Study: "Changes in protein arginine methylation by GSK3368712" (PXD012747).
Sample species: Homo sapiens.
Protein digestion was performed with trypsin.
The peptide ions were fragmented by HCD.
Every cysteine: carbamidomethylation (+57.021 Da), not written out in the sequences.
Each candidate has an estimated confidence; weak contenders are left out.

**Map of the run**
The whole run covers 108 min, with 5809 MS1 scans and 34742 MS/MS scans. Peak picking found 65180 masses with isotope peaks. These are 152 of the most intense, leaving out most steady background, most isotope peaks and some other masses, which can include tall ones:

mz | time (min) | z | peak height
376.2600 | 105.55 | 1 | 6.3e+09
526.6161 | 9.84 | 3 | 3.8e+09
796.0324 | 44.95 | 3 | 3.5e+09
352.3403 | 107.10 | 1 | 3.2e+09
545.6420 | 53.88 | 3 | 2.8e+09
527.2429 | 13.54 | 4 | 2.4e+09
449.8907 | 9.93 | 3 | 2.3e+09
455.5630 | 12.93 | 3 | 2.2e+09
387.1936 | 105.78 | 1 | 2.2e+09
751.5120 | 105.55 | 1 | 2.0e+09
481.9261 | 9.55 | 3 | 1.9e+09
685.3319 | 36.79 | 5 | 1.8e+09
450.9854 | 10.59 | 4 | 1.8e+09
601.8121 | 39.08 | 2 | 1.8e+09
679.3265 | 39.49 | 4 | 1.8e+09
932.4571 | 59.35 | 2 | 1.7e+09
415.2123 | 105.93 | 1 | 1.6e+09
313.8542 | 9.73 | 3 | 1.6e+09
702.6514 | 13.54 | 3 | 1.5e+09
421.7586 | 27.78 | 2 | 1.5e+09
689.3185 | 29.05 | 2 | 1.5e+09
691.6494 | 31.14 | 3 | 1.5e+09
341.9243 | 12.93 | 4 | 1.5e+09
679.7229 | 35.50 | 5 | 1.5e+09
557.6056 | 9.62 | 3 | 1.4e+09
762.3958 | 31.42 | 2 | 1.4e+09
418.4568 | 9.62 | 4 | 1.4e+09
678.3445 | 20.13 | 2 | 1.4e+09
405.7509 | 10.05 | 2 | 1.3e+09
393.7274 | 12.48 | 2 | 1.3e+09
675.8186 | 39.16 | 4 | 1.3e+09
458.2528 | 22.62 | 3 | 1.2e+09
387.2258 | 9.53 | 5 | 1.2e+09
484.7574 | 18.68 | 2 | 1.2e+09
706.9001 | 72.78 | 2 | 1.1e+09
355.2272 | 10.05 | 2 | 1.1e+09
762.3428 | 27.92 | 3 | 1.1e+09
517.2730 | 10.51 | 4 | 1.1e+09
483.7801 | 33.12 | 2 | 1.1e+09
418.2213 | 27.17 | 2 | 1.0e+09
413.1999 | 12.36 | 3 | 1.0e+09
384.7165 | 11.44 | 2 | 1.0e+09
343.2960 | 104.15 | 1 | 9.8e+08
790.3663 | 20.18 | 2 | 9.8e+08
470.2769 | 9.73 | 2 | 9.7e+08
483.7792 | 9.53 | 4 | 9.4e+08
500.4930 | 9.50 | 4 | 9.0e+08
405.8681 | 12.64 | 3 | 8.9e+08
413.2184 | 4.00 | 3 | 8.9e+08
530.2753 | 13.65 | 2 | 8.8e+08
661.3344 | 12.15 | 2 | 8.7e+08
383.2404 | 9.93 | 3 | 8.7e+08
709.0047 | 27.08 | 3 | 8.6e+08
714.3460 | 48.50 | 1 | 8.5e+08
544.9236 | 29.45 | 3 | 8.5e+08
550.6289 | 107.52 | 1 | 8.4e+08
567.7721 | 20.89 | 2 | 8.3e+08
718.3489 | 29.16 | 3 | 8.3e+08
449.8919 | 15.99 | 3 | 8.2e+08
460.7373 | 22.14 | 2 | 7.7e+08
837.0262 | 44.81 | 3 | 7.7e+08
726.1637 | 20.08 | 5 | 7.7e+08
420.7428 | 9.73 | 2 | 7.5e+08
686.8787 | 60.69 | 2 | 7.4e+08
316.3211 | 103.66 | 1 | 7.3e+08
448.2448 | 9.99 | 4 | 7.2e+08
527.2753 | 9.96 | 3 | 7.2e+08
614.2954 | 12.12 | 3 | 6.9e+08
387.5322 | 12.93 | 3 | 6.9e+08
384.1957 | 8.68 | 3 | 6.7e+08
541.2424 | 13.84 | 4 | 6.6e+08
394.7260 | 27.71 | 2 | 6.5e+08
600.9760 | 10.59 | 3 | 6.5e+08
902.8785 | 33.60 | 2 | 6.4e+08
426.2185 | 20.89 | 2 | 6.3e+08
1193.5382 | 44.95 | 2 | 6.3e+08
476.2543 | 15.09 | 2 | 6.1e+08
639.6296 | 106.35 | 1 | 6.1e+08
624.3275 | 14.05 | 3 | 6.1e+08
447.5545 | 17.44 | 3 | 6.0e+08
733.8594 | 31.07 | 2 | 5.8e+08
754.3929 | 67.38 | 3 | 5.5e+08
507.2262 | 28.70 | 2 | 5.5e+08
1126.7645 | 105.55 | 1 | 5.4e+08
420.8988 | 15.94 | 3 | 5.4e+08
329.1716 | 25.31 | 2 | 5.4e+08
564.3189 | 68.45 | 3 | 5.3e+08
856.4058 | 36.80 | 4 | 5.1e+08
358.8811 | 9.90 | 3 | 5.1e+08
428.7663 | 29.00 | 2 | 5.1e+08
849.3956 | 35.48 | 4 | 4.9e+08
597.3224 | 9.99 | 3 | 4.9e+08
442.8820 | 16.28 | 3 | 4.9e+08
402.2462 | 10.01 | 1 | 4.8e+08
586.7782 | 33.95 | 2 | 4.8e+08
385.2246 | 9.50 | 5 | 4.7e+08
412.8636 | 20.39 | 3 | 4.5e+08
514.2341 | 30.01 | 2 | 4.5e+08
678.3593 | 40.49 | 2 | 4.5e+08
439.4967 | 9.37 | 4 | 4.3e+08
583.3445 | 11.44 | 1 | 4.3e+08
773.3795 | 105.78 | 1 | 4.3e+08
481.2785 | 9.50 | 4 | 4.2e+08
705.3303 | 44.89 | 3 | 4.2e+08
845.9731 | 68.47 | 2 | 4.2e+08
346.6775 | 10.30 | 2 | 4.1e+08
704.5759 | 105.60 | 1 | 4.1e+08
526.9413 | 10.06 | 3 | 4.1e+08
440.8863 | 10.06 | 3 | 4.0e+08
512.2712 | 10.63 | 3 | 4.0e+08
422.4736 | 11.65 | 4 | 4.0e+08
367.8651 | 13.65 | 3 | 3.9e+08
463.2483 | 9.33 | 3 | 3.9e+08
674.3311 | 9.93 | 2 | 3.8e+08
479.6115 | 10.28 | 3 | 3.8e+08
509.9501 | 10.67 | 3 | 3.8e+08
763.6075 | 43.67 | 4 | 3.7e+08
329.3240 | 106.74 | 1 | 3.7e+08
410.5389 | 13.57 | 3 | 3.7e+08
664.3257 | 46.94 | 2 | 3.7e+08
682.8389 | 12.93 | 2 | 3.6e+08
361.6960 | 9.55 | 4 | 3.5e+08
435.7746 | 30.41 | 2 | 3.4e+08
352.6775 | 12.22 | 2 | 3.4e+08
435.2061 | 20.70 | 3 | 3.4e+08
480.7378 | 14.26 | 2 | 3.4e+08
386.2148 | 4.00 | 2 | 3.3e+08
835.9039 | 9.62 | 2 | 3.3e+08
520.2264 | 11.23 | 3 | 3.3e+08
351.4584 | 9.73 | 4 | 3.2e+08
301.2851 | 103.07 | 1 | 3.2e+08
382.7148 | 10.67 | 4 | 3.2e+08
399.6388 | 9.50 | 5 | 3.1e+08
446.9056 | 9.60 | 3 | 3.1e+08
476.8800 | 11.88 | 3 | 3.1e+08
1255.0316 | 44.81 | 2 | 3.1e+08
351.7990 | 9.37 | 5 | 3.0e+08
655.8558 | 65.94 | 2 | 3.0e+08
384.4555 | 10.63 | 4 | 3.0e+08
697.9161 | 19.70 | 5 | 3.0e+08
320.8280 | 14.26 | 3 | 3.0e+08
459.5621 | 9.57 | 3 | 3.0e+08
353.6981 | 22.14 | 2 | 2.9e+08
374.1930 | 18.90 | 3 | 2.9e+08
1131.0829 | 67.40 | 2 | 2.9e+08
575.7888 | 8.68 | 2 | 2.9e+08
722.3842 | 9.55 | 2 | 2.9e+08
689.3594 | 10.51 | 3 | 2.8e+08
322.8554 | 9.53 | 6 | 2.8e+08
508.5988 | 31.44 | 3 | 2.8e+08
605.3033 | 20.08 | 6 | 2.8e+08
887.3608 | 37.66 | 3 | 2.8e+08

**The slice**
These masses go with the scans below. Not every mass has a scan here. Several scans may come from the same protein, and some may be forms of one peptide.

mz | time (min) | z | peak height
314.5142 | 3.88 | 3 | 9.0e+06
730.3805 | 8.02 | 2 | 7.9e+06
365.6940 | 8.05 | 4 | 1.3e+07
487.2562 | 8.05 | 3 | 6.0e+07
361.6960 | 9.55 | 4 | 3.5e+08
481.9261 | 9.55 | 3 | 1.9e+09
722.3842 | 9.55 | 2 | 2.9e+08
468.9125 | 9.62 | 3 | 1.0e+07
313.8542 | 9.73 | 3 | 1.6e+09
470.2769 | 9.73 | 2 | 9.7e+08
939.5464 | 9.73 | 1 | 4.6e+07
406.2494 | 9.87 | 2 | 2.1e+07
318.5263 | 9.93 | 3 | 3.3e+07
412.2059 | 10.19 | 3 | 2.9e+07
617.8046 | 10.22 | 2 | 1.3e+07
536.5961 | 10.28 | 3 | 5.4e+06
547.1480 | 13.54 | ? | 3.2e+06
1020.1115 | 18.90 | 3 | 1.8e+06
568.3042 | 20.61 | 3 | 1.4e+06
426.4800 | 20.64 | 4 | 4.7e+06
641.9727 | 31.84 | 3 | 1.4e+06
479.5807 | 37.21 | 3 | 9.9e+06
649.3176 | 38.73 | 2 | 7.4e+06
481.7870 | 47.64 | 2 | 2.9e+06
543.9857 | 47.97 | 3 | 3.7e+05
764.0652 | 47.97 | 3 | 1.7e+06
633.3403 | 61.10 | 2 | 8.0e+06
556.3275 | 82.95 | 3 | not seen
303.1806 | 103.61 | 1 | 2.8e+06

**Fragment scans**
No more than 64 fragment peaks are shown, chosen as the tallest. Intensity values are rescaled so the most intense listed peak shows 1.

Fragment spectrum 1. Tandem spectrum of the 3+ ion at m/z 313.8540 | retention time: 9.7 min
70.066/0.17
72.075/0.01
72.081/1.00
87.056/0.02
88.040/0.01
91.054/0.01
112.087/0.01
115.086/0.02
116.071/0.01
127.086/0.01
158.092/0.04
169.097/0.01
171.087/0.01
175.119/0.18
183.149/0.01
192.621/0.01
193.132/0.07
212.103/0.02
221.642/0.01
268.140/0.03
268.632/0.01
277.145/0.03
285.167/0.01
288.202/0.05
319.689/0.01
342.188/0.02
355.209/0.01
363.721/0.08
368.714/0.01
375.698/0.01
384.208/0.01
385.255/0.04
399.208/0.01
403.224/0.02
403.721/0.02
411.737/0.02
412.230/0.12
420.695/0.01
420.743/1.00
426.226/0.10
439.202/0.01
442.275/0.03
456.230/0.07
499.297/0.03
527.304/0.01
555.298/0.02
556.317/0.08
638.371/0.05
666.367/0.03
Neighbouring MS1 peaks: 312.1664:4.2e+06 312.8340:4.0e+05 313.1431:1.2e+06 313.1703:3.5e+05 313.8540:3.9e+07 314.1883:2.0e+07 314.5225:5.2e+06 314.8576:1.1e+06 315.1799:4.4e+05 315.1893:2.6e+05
Rank 1: VNR(me)GGGPIR [secure]
Peak labels: 70.066 immonium P | 72.081 immonium V | 87.056 immonium N | 112.087 immonium R-NH3 | 158.092 y1-NH3+ | 175.119 y1+ | 192.621 b3++ | 193.132 y3++ | 212.103 int GGP | 221.642 y4++ | 285.167 int NR(me) | 288.202 y2+ | 342.188 int NR(me)G | 355.209 y7-NH3++ | 363.721 y7++ | 385.255 y3+ | 399.208 int NR(me)GG | 412.230 y8-NH3++ | 420.743 y8++ | 442.275 y4+ | 499.297 y5+ | 527.304 a6+ | 555.298 b6+ | 556.317 y6+

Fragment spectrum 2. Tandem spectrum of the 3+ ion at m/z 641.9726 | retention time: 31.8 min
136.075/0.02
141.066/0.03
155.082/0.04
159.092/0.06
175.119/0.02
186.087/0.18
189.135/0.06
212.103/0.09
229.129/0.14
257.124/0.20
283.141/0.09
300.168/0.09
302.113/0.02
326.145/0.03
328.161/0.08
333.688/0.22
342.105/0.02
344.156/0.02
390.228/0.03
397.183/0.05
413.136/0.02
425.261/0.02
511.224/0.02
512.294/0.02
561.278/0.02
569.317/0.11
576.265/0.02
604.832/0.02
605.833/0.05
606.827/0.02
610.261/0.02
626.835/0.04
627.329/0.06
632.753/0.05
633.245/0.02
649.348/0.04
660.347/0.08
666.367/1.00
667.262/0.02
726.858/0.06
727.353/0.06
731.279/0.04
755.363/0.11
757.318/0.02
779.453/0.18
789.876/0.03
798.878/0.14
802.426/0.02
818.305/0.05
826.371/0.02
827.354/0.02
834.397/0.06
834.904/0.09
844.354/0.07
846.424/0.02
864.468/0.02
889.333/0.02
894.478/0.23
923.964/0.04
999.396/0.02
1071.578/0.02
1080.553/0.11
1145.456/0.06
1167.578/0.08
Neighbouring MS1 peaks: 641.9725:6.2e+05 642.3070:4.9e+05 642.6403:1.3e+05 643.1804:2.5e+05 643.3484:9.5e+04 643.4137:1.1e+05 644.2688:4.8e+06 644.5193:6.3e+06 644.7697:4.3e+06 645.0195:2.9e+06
Rank 1: AGGAASGGGGNSWDLPGSHVR(me) [secure]
Peak labels: 155.082 int PG | 159.092 immonium W | 186.087 b3+ | 189.135 y1+ | 229.129 a4+ | 257.124 b4+ | 300.168 a5+ | 302.113 int WD | 328.161 b5+ | 333.688 y6++ | 390.228 y7++ | 397.183 b6-H2O+ | 425.261 y3+ | 511.224 b8-H2O+ | 512.294 y4+ | 569.317 y5+ | 666.367 y6+ | 726.858 y14++ | 727.353 y14++ isotope | 755.363 y15++ | 757.318 b11+ | 779.453 y7+ | 789.876 y16-H2O++ | 798.878 y16++ | 834.397 y17++ | 834.904 y17++ isotope | 844.354 b12+ | 894.478 y8+ | 1080.553 y9+ | 1145.456 b14+

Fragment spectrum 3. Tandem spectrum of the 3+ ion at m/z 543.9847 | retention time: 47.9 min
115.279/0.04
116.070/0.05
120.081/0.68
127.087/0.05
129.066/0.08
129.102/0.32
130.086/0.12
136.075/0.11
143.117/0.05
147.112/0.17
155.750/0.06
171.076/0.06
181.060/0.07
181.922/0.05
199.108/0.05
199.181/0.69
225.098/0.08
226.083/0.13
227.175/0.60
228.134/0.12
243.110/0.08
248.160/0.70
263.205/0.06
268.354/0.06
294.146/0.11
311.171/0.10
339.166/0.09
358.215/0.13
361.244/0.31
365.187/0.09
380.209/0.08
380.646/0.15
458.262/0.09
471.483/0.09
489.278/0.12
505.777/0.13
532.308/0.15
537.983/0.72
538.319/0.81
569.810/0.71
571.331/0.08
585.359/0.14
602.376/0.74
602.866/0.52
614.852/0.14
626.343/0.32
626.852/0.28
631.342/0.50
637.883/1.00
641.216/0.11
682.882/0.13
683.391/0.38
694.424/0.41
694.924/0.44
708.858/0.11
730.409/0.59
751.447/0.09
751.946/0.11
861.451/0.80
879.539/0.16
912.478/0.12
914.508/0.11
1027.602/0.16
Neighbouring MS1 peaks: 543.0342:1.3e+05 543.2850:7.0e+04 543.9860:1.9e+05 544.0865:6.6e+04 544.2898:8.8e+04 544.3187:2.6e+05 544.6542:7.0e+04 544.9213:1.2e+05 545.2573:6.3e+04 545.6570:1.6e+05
Rank 1: QNLAAR(me)GGFVQILTK [secure]
Peak labels: 116.070 y2-NH3++ | 120.081 immonium F | 129.102 y1-H2O+ | 130.086 y1-NH3+ | 147.112 y1+ | 199.181 int IL-CO | 225.098 b2-H2O+ | 226.083 b2-NH3+ | 227.175 int IL | 228.134 int NL | 243.110 b2+ | 248.160 y2+ | 339.166 b3-NH3+ | 361.244 y3+ | 505.777 b10-H2O++ | 537.983 precursor-H2O+++ | 538.319 precursor-H2O+++ isotope | 569.810 b11-H2O++ | 585.359 y5-NH3+ | 637.883 y12++ | 683.391 b13-NH3++ | 694.424 y13++ | 694.924 y13++ isotope | 751.447 y14++ | 751.946 y14++ isotope

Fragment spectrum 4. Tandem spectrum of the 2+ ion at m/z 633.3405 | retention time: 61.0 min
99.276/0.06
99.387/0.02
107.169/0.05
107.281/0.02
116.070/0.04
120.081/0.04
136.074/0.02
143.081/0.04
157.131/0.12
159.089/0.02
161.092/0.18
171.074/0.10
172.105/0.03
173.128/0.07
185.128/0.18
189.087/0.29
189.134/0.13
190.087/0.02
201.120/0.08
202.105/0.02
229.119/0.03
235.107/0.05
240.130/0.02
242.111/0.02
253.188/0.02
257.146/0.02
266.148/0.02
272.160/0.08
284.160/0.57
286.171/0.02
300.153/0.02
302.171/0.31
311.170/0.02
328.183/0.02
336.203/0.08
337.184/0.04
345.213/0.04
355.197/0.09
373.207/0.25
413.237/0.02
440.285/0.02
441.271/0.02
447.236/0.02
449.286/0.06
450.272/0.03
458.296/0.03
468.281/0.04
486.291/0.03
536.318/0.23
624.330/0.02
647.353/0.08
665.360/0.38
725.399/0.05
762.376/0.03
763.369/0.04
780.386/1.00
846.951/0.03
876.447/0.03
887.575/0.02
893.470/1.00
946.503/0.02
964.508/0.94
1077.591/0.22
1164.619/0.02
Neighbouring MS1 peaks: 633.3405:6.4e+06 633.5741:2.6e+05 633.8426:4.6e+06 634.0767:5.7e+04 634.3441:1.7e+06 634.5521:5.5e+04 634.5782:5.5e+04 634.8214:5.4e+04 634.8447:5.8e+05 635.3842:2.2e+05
Rank 1: TSLALDESLFR(me) [secure]
Peak labels: 120.081 immonium F | 161.092 a2+ | 171.074 b2-H2O+ | 172.105 y1-NH3+ | 185.128 int LA | 189.087 b2+ | 189.134 y1+ | 229.119 int LD | 272.160 int SLA | 284.160 b3-H2O+ | 300.153 int ALD | 302.171 b3+ | 336.203 y2+ | 345.213 a4+ | 355.197 b4-H2O+ | 373.207 b4+ | 413.237 int LALD | 447.236 y7++ | 449.286 y3+ | 458.296 a5+ | 468.281 b5-H2O+ | 486.291 b5+ | 536.318 y4+ | 624.330 precursor-H2O++ | 647.353 y5-H2O+ | 665.360 y5+ | 762.376 y6-H2O+ | 780.386 y6+ | 876.447 y7-NH3+ | 893.470 y7+ | 946.503 y8-H2O+ | 964.508 y8+ | 1077.591 y9+ | 1164.619 y10+

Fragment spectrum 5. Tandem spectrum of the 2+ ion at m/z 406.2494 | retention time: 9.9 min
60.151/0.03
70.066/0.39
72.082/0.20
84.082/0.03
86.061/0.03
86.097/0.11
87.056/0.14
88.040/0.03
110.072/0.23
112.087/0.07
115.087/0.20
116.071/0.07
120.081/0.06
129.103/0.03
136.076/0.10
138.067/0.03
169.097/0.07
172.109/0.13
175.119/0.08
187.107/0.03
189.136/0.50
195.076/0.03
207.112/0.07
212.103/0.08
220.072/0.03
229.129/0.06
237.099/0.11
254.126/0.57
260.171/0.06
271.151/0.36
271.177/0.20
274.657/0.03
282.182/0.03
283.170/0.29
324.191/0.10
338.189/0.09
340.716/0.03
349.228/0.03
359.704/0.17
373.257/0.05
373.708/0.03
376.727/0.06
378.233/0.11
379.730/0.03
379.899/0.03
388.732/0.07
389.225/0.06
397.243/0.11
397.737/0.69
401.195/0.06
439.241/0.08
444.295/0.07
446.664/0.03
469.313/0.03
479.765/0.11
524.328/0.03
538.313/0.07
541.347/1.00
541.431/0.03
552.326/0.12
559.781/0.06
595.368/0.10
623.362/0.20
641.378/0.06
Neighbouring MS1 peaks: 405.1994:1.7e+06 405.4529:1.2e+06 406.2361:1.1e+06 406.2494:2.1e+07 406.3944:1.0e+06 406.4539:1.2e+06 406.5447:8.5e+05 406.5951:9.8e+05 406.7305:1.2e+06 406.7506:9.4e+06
Rank 1: NRPAIAR(me) [secure]
Peak labels: 70.066 immonium P | 86.097 immonium L/I | 87.056 a1+ | 112.087 immonium R-NH3 | 169.097 int PA | 172.109 y1-NH3+ | 189.136 y1+ | 254.126 b2-NH3+ | 260.171 y2+ | 271.151 b2+ | 271.177 y5++ | 282.182 int PAI | 340.716 y6-NH3++ | 349.228 y6++ | 373.257 y3+ | 397.243 precursor-H2O++ | 397.737 precursor-NH3++ | 439.241 b4+ | 444.295 y4+ | 524.328 y5-NH3+ | 541.347 y5+ | 552.326 b5+ | 595.368 a6+ | 623.362 b6+

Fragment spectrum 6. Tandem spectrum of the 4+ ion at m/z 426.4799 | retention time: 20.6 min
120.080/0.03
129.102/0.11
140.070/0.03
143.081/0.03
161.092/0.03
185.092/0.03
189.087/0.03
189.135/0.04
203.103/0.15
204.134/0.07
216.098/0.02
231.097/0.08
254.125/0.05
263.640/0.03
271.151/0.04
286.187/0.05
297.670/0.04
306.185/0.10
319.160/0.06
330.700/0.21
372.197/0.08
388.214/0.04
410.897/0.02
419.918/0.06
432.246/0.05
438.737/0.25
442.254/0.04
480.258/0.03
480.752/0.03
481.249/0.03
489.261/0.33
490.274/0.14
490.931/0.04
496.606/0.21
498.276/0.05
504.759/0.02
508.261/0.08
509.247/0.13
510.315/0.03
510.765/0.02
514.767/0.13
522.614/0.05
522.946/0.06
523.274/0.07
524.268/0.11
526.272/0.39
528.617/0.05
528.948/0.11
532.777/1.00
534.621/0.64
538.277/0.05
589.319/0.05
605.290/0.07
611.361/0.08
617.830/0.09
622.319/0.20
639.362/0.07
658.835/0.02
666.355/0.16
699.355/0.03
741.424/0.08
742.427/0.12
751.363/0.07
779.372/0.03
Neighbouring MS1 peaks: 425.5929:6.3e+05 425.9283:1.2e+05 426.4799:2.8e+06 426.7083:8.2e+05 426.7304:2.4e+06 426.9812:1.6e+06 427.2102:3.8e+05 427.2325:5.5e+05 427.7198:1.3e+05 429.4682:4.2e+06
Rank 1: TNRPGISTTDR(me)GFPR(me) [probable]
Peak labels: 120.080 immonium F | 161.092 int ST-CO | 185.092 int TT-H2O | 189.087 int ST | 189.135 y1+ | 203.103 int TT | 216.098 b2+ | 263.640 b5++ | 271.151 int NR | 286.187 y2+ | 330.700 y5++ | 372.197 b3+ | 388.214 y6++ | 438.737 y7++ | 480.258 y8-H2O++ | 480.752 y8-NH3++ | 481.249 y8-NH3++ isotope | 489.261 y8++ | 490.274 y4+ | 496.606 y13+++ | 498.276 a5+ | 508.261 b5-H2O+ | 509.247 b5-NH3+ | 524.268 y9-NH3++ | 526.272 b5+ | 532.777 y9++ | 534.621 y14+++ | 589.319 y10++ | 611.361 a6+ | 617.830 y11++ | 639.362 b6+ | 666.355 y12++

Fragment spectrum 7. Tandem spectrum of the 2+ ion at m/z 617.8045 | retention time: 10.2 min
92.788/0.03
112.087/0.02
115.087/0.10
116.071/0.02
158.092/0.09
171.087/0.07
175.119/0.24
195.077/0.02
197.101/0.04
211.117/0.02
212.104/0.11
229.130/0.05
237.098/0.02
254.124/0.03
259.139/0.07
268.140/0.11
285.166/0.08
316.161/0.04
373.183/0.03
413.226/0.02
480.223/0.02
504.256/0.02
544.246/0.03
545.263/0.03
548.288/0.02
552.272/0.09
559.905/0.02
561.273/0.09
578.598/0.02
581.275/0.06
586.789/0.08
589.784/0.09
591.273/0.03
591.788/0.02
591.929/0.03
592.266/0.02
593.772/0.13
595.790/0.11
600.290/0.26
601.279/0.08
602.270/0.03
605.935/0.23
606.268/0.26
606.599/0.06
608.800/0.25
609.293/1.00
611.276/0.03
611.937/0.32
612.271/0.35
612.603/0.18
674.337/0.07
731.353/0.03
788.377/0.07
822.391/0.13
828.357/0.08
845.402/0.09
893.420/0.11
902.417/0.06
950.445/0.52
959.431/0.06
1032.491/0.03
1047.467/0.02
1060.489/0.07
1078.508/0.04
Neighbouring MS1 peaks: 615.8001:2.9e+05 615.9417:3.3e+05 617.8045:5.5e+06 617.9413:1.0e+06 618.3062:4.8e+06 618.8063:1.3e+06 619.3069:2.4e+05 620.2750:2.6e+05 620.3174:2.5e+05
Rank 1: NR(me)GAGGFGGGGGTR [secure]
Peak labels: 112.087 immonium R-NH3 | 158.092 y1-NH3+ | 175.119 y1+ | 259.139 y2-NH3+ | 268.140 b2-NH3+ | 285.166 b2+ | 316.161 y3-NH3+ | 373.183 y4-NH3+ | 413.226 b4+ | 480.223 b12++ | 504.256 y6+ | 544.246 y7-NH3+ | 552.272 y13-NH3++ | 561.273 y7+ | 608.800 precursor-H2O++ | 609.293 precursor-NH3++ | 674.337 b7+ | 731.353 b8+ | 788.377 b9+ | 822.391 y10+ | 845.402 b10+ | 893.420 y11+ | 902.417 b11+ | 950.445 y12+ | 959.431 b12+ | 1032.491 a13+ | 1060.489 b13+

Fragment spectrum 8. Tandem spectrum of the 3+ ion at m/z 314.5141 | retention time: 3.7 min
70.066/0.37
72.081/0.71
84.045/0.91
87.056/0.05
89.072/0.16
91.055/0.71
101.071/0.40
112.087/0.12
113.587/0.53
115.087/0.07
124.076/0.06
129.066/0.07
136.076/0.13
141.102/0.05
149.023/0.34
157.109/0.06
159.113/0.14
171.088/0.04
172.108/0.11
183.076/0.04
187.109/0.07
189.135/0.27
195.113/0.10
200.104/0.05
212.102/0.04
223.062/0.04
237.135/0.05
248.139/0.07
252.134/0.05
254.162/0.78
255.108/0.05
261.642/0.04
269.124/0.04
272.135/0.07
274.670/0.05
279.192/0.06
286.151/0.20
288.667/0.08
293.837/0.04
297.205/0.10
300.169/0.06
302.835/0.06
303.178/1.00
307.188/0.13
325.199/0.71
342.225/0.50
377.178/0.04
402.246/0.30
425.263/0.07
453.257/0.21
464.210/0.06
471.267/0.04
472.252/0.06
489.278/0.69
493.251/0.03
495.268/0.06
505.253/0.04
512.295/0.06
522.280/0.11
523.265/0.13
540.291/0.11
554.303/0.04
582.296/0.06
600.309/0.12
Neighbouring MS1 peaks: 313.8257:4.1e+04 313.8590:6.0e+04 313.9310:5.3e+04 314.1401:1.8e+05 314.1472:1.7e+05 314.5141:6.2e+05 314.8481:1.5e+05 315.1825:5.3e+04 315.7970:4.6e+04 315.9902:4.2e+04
Rank 1: RPAQSVNR(me) [secure]
Peak labels: 70.066 immonium P | 72.081 immonium V | 84.045 immonium Q-NH3 | 87.056 immonium N | 101.071 immonium Q | 112.087 immonium R-NH3 | 159.113 int SV-CO | 172.108 y1-NH3+ | 187.109 int SV | 189.135 y1+ | 200.104 int AQ | 237.135 b2-NH3+ | 254.162 b2+ | 261.642 b5-H2O++ | 286.151 y2-NH3+ | 297.205 a3+ | 300.169 y5-H2O++ | 303.178 y2+ | 307.188 b3-H2O+ | 325.199 b3+ | 402.246 y3+ | 425.263 a4+ | 453.257 b4+ | 471.267 y4-H2O+ | 472.252 y4-NH3+ | 489.278 y4+ | 512.295 a5+ | 522.280 b5-H2O+ | 523.265 b5-NH3+ | 540.291 b5+ | 600.309 y5-NH3+

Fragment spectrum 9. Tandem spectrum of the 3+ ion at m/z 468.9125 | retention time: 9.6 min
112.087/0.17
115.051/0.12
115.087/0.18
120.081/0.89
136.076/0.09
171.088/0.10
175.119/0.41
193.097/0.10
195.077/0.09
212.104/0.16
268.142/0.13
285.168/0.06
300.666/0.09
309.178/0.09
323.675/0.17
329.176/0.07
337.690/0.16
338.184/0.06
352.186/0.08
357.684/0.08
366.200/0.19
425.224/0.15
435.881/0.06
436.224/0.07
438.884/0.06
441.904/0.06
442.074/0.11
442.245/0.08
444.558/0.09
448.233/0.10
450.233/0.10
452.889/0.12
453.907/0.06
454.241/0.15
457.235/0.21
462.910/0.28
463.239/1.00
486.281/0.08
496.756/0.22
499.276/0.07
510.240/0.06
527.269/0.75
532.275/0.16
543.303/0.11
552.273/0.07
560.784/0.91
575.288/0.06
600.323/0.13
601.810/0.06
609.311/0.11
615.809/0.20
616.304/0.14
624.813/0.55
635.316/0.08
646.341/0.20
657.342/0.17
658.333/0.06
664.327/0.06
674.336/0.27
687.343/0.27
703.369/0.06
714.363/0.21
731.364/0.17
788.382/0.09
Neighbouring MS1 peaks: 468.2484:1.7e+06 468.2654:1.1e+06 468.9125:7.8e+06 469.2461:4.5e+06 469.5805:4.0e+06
Against scan 7, the neutral mass is about 170.12 Da heavier. The peaks in common include that scan's b2+, b7+, b8+, b9+ and y1+.
Rank 1: NR(me)GAGGFGGGGGTR(me)R [probable]
Peak labels: 112.087 immonium R-NH3 | 115.051 int GG | 120.081 immonium F | 175.119 y1+ | 268.142 b2-NH3+ | 285.168 b2+ | 300.666 y6-NH3++ | 309.178 y6++ | 329.176 y7-NH3++ | 337.690 y7++ | 357.684 y8-NH3++ | 366.200 y8++ | 462.910 precursor-H2O+++ | 463.239 precursor-NH3+++ | 486.281 y4-NH3+ | 496.756 y11++ | 499.276 a6+ | 510.240 b6-NH3+ | 527.269 b6+ | 532.275 y12++ | 543.303 y5-NH3+ | 552.273 y13-NH3++ | 560.784 y13++ | 600.323 y6-NH3+ | 615.809 b14++ | 646.341 a7+ | 657.342 y7-NH3+ | 674.336 b7+ | 703.369 a8+ | 714.363 y8-NH3+ | 731.364 b8+ | 788.382 b9+

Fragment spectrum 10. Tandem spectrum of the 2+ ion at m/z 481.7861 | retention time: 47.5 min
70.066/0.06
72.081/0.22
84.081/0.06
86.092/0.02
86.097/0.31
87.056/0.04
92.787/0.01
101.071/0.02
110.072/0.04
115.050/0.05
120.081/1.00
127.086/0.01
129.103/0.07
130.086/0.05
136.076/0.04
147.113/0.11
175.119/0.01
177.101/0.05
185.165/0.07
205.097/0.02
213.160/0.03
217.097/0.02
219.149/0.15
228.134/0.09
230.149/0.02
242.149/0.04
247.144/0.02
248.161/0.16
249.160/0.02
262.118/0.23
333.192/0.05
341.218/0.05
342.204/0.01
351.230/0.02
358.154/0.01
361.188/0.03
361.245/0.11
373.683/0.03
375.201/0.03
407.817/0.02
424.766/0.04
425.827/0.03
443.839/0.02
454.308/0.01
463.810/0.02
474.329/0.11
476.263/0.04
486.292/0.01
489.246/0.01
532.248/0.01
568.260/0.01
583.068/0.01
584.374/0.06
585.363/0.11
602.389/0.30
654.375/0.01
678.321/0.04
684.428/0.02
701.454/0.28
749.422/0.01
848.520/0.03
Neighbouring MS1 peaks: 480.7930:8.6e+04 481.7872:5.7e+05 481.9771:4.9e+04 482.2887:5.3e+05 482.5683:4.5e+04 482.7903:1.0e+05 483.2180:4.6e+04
Compared with scan 3, the neutral mass is about 667.37 Da lighter. Shared peaks include that scan's y1+, y2+ and y3+.
Rank 1: GGFVQILTK [secure]
Peak labels: 72.081 immonium V | 84.081 immonium K-NH3 | 86.097 immonium L/I | 87.056 a2+ | 101.071 immonium Q | 115.050 b2+ | 120.081 immonium F | 129.103 y1-H2O+ | 130.086 y1-NH3+ | 147.113 y1+ | 177.101 int GF-CO | 205.097 int GF | 219.149 int FV-CO | 228.134 int VQ | 230.149 y2-H2O+ | 242.149 int QI | 247.144 int FV | 248.161 y2+ | 262.118 b3+ | 333.192 a4+ | 341.218 int VQI | 351.230 y6++ | 361.188 b4+ | 361.245 y3+ | 375.201 int FVQ | 424.766 y7++ | 474.329 y4+ | 489.246 b5+ | 584.374 y5-H2O+ | 585.363 y5-NH3+ | 602.389 y5+ | 684.428 y6-NH3+ | 701.454 y6+ | 848.520 y7+

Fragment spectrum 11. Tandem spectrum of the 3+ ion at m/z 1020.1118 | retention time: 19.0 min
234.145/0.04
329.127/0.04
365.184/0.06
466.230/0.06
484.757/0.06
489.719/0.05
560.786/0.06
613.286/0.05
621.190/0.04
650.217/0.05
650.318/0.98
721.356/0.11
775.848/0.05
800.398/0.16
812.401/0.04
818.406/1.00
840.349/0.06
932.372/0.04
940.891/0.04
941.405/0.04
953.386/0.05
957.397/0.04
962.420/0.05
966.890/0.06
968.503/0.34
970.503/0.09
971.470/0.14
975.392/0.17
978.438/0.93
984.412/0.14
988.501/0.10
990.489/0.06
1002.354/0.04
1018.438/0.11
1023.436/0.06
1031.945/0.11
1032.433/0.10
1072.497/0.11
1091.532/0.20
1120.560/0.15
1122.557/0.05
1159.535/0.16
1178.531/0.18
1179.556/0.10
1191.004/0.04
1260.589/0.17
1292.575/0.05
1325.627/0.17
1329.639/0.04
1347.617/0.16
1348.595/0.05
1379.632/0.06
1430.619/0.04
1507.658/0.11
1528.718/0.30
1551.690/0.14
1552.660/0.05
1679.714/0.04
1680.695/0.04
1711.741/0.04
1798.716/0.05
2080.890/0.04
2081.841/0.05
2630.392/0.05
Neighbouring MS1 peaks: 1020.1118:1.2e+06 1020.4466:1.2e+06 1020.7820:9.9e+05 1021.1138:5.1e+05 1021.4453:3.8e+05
Rank 1: AQSGTR(me)GGAGNTSTSCGDSNSICPAPSTMSK [secure]
Peak labels: 234.145 y2+ | 329.127 int CPA | 365.184 y3+ | 466.230 y4+ | 489.719 y9++ | 650.318 y6+ | 721.356 y7+ | 800.398 b9+ | 818.406 y8+ | 840.349 b18++ | 932.372 b20-NH3++ | 940.891 b20++ | 941.405 y18-H2O++ | 971.470 b11+ | 975.392 b21-H2O++ | 978.438 y9+ | 984.412 b21++ | 1031.945 b22-H2O++ | 1032.433 b22-NH3++ | 1072.497 b12+ | 1091.532 y10+ | 1159.535 b13+ | 1178.531 y11+ | 1260.589 b14+ | 1292.575 y12+ | 1329.639 b15-H2O+ | 1347.617 b15+ | 1379.632 y13+ | 1507.658 b16+ | 1551.690 y15+ | 1679.714 b18+ | 1711.741 y16+ | 1798.716 y17+ | 2080.890 b22+

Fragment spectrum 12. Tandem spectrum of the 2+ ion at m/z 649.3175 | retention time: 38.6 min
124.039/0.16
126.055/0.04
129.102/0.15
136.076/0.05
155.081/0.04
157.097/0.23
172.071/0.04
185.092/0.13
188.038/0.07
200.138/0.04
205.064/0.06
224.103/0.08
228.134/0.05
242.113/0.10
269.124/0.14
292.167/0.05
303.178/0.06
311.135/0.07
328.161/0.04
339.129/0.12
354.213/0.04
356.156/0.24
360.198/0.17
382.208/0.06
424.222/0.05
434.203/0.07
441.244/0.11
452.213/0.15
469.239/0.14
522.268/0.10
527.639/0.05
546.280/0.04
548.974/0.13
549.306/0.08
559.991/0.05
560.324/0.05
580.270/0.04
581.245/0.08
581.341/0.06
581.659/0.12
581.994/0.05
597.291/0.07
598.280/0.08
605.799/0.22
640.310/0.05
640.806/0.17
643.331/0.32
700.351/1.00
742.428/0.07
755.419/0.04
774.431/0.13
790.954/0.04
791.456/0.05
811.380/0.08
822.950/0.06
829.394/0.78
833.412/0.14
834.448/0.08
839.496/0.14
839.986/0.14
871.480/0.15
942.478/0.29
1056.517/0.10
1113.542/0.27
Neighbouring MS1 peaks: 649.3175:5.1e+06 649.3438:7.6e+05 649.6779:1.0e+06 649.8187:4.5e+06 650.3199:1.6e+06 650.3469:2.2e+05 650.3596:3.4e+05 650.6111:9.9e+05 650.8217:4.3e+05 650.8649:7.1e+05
Rank 1: SPGNLEGPWGGGR(me) [secure]
Peak labels: 155.081 int PG | 157.097 a2+ | 172.071 int GN | 185.092 b2+ | 200.138 int NL-CO | 224.103 b3-H2O+ | 228.134 int NL | 242.113 b3+ | 269.124 int PGN | 303.178 y3+ | 328.161 a4+ | 339.129 b4-NH3+ | 356.156 b4+ | 360.198 y4+ | 382.208 int PGNL | 441.244 a5+ | 452.213 b5-NH3+ | 469.239 b5+ | 546.280 y5+ | 580.270 b6-H2O+ | 597.291 y12-NH3++ | 598.280 b6+ | 605.799 y12++ | 640.310 precursor-H2O++ | 640.806 precursor-NH3++ | 643.331 y6+ | 700.351 y7+ | 811.380 y8-H2O+ | 829.394 y8+ | 942.478 y9+ | 1056.517 y10+ | 1113.542 y11+

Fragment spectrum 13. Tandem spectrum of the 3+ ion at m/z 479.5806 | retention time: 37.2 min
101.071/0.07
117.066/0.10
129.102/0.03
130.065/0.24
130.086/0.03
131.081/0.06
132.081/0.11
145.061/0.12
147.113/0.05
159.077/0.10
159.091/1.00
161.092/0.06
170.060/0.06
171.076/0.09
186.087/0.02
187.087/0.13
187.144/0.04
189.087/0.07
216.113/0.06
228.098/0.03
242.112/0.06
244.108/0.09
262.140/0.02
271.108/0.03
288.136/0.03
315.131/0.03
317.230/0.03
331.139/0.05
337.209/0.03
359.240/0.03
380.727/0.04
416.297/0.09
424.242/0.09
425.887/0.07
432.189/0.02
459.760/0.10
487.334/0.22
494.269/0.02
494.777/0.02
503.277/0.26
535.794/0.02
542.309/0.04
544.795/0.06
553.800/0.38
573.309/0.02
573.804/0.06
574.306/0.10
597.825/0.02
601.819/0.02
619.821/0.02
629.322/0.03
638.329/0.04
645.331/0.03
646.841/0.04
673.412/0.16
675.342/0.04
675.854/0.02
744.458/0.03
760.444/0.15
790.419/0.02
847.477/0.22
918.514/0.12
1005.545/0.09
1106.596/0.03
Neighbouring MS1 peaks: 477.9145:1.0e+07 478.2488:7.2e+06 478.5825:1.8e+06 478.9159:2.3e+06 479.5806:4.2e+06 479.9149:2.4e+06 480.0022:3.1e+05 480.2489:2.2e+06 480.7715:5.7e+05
Rank 1: SGWTSASSWAVR(me)K [secure]
Peak labels: 117.066 a2+ | 129.102 y1-H2O+ | 130.086 y1-NH3+ | 131.081 int SA-CO | 145.061 b2+ | 147.113 y1+ | 159.077 int SA | 159.091 immonium W | 161.092 int TS-CO | 171.076 int TS-H2O | 189.087 int TS | 216.113 int GW-CO | 244.108 int GW | 288.136 int WT | 317.230 y2+ | 331.139 b3+ | 337.209 y5++ | 380.727 y6++ | 416.297 y3+ | 424.242 y7++ | 432.189 b4+ | 459.760 y8++ | 487.334 y4+ | 494.269 y9-H2O++ | 503.277 y9++ | 544.795 y10-H2O++ | 553.800 y10++ | 638.329 y11-NH3++ | 646.841 y11++ | 673.412 y5+ | 760.444 y6+ | 847.477 y7+ | 918.514 y8+ | 1005.545 y9+ | 1106.596 y10+

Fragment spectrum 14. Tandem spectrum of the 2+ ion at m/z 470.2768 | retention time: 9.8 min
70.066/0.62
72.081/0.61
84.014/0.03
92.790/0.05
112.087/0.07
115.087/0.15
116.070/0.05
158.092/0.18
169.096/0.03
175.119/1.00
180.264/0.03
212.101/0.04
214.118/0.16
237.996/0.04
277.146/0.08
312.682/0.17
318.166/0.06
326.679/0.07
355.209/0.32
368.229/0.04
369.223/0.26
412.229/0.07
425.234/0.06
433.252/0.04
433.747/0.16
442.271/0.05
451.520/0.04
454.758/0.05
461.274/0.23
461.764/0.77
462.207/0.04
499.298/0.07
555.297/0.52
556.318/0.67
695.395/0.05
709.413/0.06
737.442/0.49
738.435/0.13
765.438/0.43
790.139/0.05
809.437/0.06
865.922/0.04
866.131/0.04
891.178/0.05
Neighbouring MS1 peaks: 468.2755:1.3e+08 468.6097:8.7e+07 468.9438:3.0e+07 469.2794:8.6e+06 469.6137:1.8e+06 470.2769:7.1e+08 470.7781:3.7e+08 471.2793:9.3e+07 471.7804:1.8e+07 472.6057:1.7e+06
Same neutral mass as scan 1, at another charge and at about the same time. Recurring here: that scan's b6+, y1+, y4+, y5+ and y6+.
Rank 1: VNR(me)GGGPIR [secure]
Peak labels: 70.066 immonium P | 72.081 immonium V | 112.087 immonium R-NH3 | 158.092 y1-NH3+ | 175.119 y1+ | 212.101 int GGP | 214.118 b2+ | 318.166 b7-NH3++ | 326.679 b7++ | 355.209 y7-NH3++ | 368.229 y3-NH3+ | 412.229 y8-NH3++ | 442.271 y4+ | 461.274 precursor-H2O++ | 461.764 precursor-NH3++ | 499.298 y5+ | 555.297 b6+ | 556.318 y6+ | 709.413 y7-NH3+ | 737.442 a8+ | 765.438 b8+

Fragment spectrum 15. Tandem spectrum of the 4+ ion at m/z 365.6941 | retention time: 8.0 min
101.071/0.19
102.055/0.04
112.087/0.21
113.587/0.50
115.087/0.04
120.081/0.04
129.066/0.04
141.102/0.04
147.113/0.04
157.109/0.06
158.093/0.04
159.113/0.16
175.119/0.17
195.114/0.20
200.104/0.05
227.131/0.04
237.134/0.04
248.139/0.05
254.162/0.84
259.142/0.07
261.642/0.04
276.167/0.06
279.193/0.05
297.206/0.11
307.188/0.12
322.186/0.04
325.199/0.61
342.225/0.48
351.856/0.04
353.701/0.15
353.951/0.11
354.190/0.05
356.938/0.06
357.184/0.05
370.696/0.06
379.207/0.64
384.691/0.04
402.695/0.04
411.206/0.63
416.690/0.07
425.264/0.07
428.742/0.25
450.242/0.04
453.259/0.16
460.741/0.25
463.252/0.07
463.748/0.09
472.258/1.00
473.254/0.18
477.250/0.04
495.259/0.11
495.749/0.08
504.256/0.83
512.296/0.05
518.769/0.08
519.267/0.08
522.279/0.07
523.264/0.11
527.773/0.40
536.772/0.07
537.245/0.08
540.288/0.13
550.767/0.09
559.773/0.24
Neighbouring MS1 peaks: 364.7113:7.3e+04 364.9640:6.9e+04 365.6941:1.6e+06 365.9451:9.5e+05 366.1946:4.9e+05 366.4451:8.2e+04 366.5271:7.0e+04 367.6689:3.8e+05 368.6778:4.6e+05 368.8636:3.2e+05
Against scan 8, the neutral mass is about 518.23 Da heavier. Shared peaks include scan 8's b2+, b3+, b4+ and b5+.
Rank 1: RPAQSVNR(me)GGM(ox)TR [secure]
Peak labels: 101.071 immonium Q | 112.087 immonium R-NH3 | 157.109 y1-H2O+ | 158.093 y1-NH3+ | 175.119 y1+ | 200.104 int AQ | 227.131 b4++ | 237.134 b2-NH3+ | 254.162 b2+ | 259.142 y2-NH3+ | 261.642 b5-H2O++ | 276.167 y2+ | 297.206 a3+ | 307.188 b3-H2O+ | 325.199 b3+ | 379.207 y7-CH4SO++ | 402.695 y7-NH3++ | 411.206 y7++ | 425.264 a4+ | 428.742 y8-CH4SO++ | 453.259 b4+ | 460.741 y8++ | 472.258 y9-CH4SO++ | 504.256 y9++ | 512.296 a5+ | 522.279 b5-H2O+ | 523.264 b5-NH3+ | 537.245 y5+ | 540.288 b5+ | 559.773 y10-NH3++

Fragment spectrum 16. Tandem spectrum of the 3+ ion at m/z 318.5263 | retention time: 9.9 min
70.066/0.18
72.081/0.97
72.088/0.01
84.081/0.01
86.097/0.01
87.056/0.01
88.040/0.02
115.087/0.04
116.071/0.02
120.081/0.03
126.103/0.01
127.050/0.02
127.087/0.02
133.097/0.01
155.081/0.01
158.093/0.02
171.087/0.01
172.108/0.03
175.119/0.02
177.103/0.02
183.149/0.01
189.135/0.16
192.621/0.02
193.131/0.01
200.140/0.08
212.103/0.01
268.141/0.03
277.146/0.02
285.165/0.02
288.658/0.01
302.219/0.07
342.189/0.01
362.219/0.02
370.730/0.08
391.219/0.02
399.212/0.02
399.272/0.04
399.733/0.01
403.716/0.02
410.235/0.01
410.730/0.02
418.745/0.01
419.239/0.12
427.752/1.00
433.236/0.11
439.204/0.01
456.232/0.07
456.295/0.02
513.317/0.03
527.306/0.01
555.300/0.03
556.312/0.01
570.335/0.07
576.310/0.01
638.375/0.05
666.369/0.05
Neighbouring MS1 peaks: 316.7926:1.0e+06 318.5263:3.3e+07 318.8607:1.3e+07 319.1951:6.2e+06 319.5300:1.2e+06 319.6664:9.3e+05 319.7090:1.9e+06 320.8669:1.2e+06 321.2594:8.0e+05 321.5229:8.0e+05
Against scan 1, the neutral mass is about 14.02 Da heavier. Recurring here: scan 1's b3++ and b6+. Shifted by that mass, divided by the ion's charge: that scan's y1+ to 189.135, y2+ to 302.219, y3+ to 399.272, y3++ to 200.140, y4+ to 456.295.
Rank 1: VNR(me)GGGPIR(me) [probable]
Peak labels: 70.066 immonium P | 72.081 immonium V | 86.097 immonium L/I | 87.056 immonium N | 127.087 int GP-CO | 155.081 int GP | 172.108 y1-NH3+ | 189.135 y1+ | 192.621 b3++ | 200.140 y3++ | 212.103 int GGP | 285.165 int NR(me) | 302.219 y2+ | 342.189 int NR(me)G | 362.219 y7-NH3++ | 370.730 y7++ | 399.212 int NR(me)GG | 399.272 y3+ | 419.239 y8-NH3++ | 427.752 y8++ | 456.295 y4+ | 513.317 y5+ | 527.306 a6+ | 555.300 b6+ | 570.335 y6+

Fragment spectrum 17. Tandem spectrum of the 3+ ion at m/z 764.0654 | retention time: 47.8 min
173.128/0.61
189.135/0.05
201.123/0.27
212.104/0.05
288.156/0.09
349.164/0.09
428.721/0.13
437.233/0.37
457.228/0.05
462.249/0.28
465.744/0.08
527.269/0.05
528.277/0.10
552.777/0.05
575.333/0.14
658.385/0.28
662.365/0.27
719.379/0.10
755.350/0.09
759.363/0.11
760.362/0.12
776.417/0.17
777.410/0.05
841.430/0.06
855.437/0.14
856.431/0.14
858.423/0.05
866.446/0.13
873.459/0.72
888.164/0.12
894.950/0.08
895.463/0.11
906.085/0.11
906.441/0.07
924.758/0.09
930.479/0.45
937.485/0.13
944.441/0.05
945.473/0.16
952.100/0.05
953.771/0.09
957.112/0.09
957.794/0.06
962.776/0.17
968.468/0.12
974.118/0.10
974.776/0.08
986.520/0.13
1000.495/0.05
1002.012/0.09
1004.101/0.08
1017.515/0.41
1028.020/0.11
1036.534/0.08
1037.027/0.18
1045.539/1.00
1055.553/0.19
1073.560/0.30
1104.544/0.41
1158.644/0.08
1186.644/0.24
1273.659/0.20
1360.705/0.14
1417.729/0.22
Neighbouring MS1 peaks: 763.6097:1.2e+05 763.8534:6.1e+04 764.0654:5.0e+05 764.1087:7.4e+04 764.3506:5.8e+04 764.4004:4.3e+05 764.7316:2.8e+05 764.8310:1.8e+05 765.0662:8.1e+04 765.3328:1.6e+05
Rank 1: SISLTRPGSSSLSSGPNSILCR(me) [secure]
Peak labels: 173.128 a2+ | 189.135 y1+ | 201.123 b2+ | 212.104 int PN | 288.156 b3+ | 349.164 y2+ | 428.721 y7-NH3++ | 437.233 y7++ | 457.228 y8-NH3++ | 462.249 y3+ | 465.744 y8++ | 528.277 b11-H2O++ | 552.777 y10++ | 575.333 y4+ | 658.385 b6+ | 662.365 y5+ | 759.363 y15-H2O++ | 776.417 y6+ | 855.437 y7-H2O+ | 856.431 y7-NH3+ | 858.423 b18++ | 873.459 y7+ | 894.950 y17++ | 930.479 y8+ | 945.473 y18++ | 986.520 b10+ | 1000.495 y9-NH3+ | 1002.012 y19++ | 1017.515 y9+ | 1036.534 y20-H2O++ | 1037.027 y20-NH3++ | 1045.539 y20++ | 1055.553 b11-H2O+ | 1073.560 b11+ | 1104.544 y10+ | 1158.644 a12+ | 1186.644 b12+ | 1273.659 b13+ | 1360.705 b14+ | 1417.729 b15+

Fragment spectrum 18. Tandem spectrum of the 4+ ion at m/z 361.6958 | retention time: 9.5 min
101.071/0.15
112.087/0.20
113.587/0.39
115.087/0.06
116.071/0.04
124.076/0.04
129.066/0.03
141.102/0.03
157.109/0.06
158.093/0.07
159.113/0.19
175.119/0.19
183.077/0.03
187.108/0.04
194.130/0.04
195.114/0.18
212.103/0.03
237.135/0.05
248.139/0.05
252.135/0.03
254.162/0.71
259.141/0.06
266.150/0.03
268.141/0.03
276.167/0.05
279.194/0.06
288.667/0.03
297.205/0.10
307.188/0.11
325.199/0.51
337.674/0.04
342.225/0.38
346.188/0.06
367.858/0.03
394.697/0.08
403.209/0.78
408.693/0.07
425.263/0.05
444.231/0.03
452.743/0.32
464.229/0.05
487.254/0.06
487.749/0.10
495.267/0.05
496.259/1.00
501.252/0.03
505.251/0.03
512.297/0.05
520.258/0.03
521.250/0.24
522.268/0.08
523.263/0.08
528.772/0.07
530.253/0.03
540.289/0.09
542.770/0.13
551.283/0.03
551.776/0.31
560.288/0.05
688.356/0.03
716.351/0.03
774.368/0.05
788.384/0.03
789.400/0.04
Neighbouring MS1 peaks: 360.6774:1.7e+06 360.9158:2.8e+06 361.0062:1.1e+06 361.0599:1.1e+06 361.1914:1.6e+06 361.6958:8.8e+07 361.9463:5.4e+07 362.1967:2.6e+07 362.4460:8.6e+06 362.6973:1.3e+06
Relative to scan 15, the neutral mass is about 15.99 Da lighter. Shared peaks include scan 15's b2+, b3+, b5+, y1+ and y2+. Shifted by that mass, divided by the ion's charge: that scan's y5+ to 521.250, y7++ to 403.209, y8++ to 452.743, y9++ to 496.259.
Rank 1: RPAQSVNR(me)GGMTR [secure]
Peak labels: 101.071 immonium Q | 112.087 immonium R-NH3 | 157.109 y1-H2O+ | 158.093 y1-NH3+ | 159.113 int SV-CO | 175.119 y1+ | 187.108 int SV | 237.135 b2-NH3+ | 254.162 b2+ | 259.141 y2-NH3+ | 276.167 y2+ | 297.205 a3+ | 307.188 b3-H2O+ | 325.199 b3+ | 337.674 y6-NH3++ | 346.188 y6++ | 394.697 y7-NH3++ | 403.209 y7++ | 444.231 y8-NH3++ | 452.743 y8++ | 464.229 y4+ | 487.254 y9-H2O++ | 487.749 y9-NH3++ | 496.259 y9++ | 512.297 a5+ | 521.250 y5+ | 523.263 b5-NH3+ | 540.289 b5+ | 551.283 y10-H2O++ | 551.776 y10-NH3++ | 560.288 y10++ | 788.384 y7-NH3+

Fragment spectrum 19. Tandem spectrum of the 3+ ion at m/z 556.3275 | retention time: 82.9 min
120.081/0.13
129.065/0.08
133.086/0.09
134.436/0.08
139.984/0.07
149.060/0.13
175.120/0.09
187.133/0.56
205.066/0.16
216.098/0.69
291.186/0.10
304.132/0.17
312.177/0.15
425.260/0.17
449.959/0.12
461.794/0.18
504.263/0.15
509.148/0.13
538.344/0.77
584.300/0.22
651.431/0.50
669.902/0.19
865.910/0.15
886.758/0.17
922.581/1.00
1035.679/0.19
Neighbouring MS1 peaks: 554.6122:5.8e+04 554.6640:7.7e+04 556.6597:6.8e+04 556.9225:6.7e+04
Rank 1: TNLGM(ox)VLGTLILLHR [secure]
Peak labels: 175.120 y1+ | 205.066 int GM(ox) | 216.098 b2+ | 304.132 int GM(ox)V | 312.177 y2+ | 425.260 y3+ | 461.794 y8++ | 538.344 y4+ | 651.431 y5+ | 669.902 y12++ | 922.581 y8+ | 1035.679 y9+

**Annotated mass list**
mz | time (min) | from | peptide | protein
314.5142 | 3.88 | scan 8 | RPAQSVNR(me) | ALYREF
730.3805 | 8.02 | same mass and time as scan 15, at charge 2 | RPAQSVNR(me)GGM(ox)TR | ALYREF
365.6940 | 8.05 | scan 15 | RPAQSVNR(me)GGM(ox)TR | ALYREF
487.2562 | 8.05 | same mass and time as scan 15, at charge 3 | RPAQSVNR(me)GGM(ox)TR | ALYREF
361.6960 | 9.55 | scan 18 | RPAQSVNR(me)GGMTR | ALYREF
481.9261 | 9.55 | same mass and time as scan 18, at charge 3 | RPAQSVNR(me)GGMTR | ALYREF
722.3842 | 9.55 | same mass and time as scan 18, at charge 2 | RPAQSVNR(me)GGMTR | ALYREF
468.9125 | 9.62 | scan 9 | NR(me)GAGGFGGGGGTR(me)R | ALYREF
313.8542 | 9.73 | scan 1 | VNR(me)GGGPIR | ALYREF
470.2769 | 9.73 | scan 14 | VNR(me)GGGPIR | ALYREF
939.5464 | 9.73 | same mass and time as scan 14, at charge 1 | VNR(me)GGGPIR | ALYREF
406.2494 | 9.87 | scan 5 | NRPAIAR(me) | ALYREF
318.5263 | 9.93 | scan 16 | VNR(me)GGGPIR(me) | ALYREF
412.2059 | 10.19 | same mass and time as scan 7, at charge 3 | NR(me)GAGGFGGGGGTR | ALYREF
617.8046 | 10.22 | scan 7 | NR(me)GAGGFGGGGGTR | ALYREF
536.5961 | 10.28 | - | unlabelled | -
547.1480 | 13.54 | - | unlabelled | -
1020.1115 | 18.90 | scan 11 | AQSGTR(me)GGAGNTSTSCGDSNSICPAPSTMSK | RPIA
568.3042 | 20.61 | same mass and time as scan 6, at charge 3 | TNRPGISTTDR(me)GFPR(me) | PABPN1 (or a close relative)
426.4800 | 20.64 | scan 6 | TNRPGISTTDR(me)GFPR(me) | PABPN1 (or a close relative)
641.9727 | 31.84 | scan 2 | AGGAASGGGGNSWDLPGSHVR(me) | RPIA
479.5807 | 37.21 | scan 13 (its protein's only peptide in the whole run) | SGWTSASSWAVR(me)K | SCAF11 (rests on one peptide)
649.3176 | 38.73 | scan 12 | SPGNLEGPWGGGR(me) | GTPBP6
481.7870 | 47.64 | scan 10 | GGFVQILTK | ZNF407
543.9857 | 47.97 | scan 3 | QNLAAR(me)GGFVQILTK | ZNF407
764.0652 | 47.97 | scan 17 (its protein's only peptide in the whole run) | SISLTRPGSSSLSSGPNSILCR(me) | PLEKHA2 (rests on one peptide)
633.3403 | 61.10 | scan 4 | TSLALDESLFR(me) | PABPN1 (or a close relative)
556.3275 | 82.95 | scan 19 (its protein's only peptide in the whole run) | TNLGM(ox)VLGTLILLHR | PALD1 (rests on one peptide)
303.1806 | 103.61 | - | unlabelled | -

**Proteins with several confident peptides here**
- Scans 1, 5, 7, 8, 9, 14, 15, 16 and 18: 6 peptides of THO complex subunit 4 (ALYREF, Q86V81). These scans cover residues 48-63 and 190-217 of its 257 residues.
- Scans 2 and 11: 2 peptides of Ribose-5-phosphate isomerase (RPIA, P49247). These scans cover residues 22-42 and 47-77 of its 311 residues.
- Scans 3 and 10: 2 peptides of Zinc finger protein 407 (ZNF407, Q9C0G0). These scans cover residues 272-286 of its 2248 residues.
- Scans 4 and 6: 2 peptides of Polyadenylate-binding protein 2 (PABPN1, Q86U42). These scans cover residues 228-238 and 249-263 of its 306 residues. Each could also come from a close relative.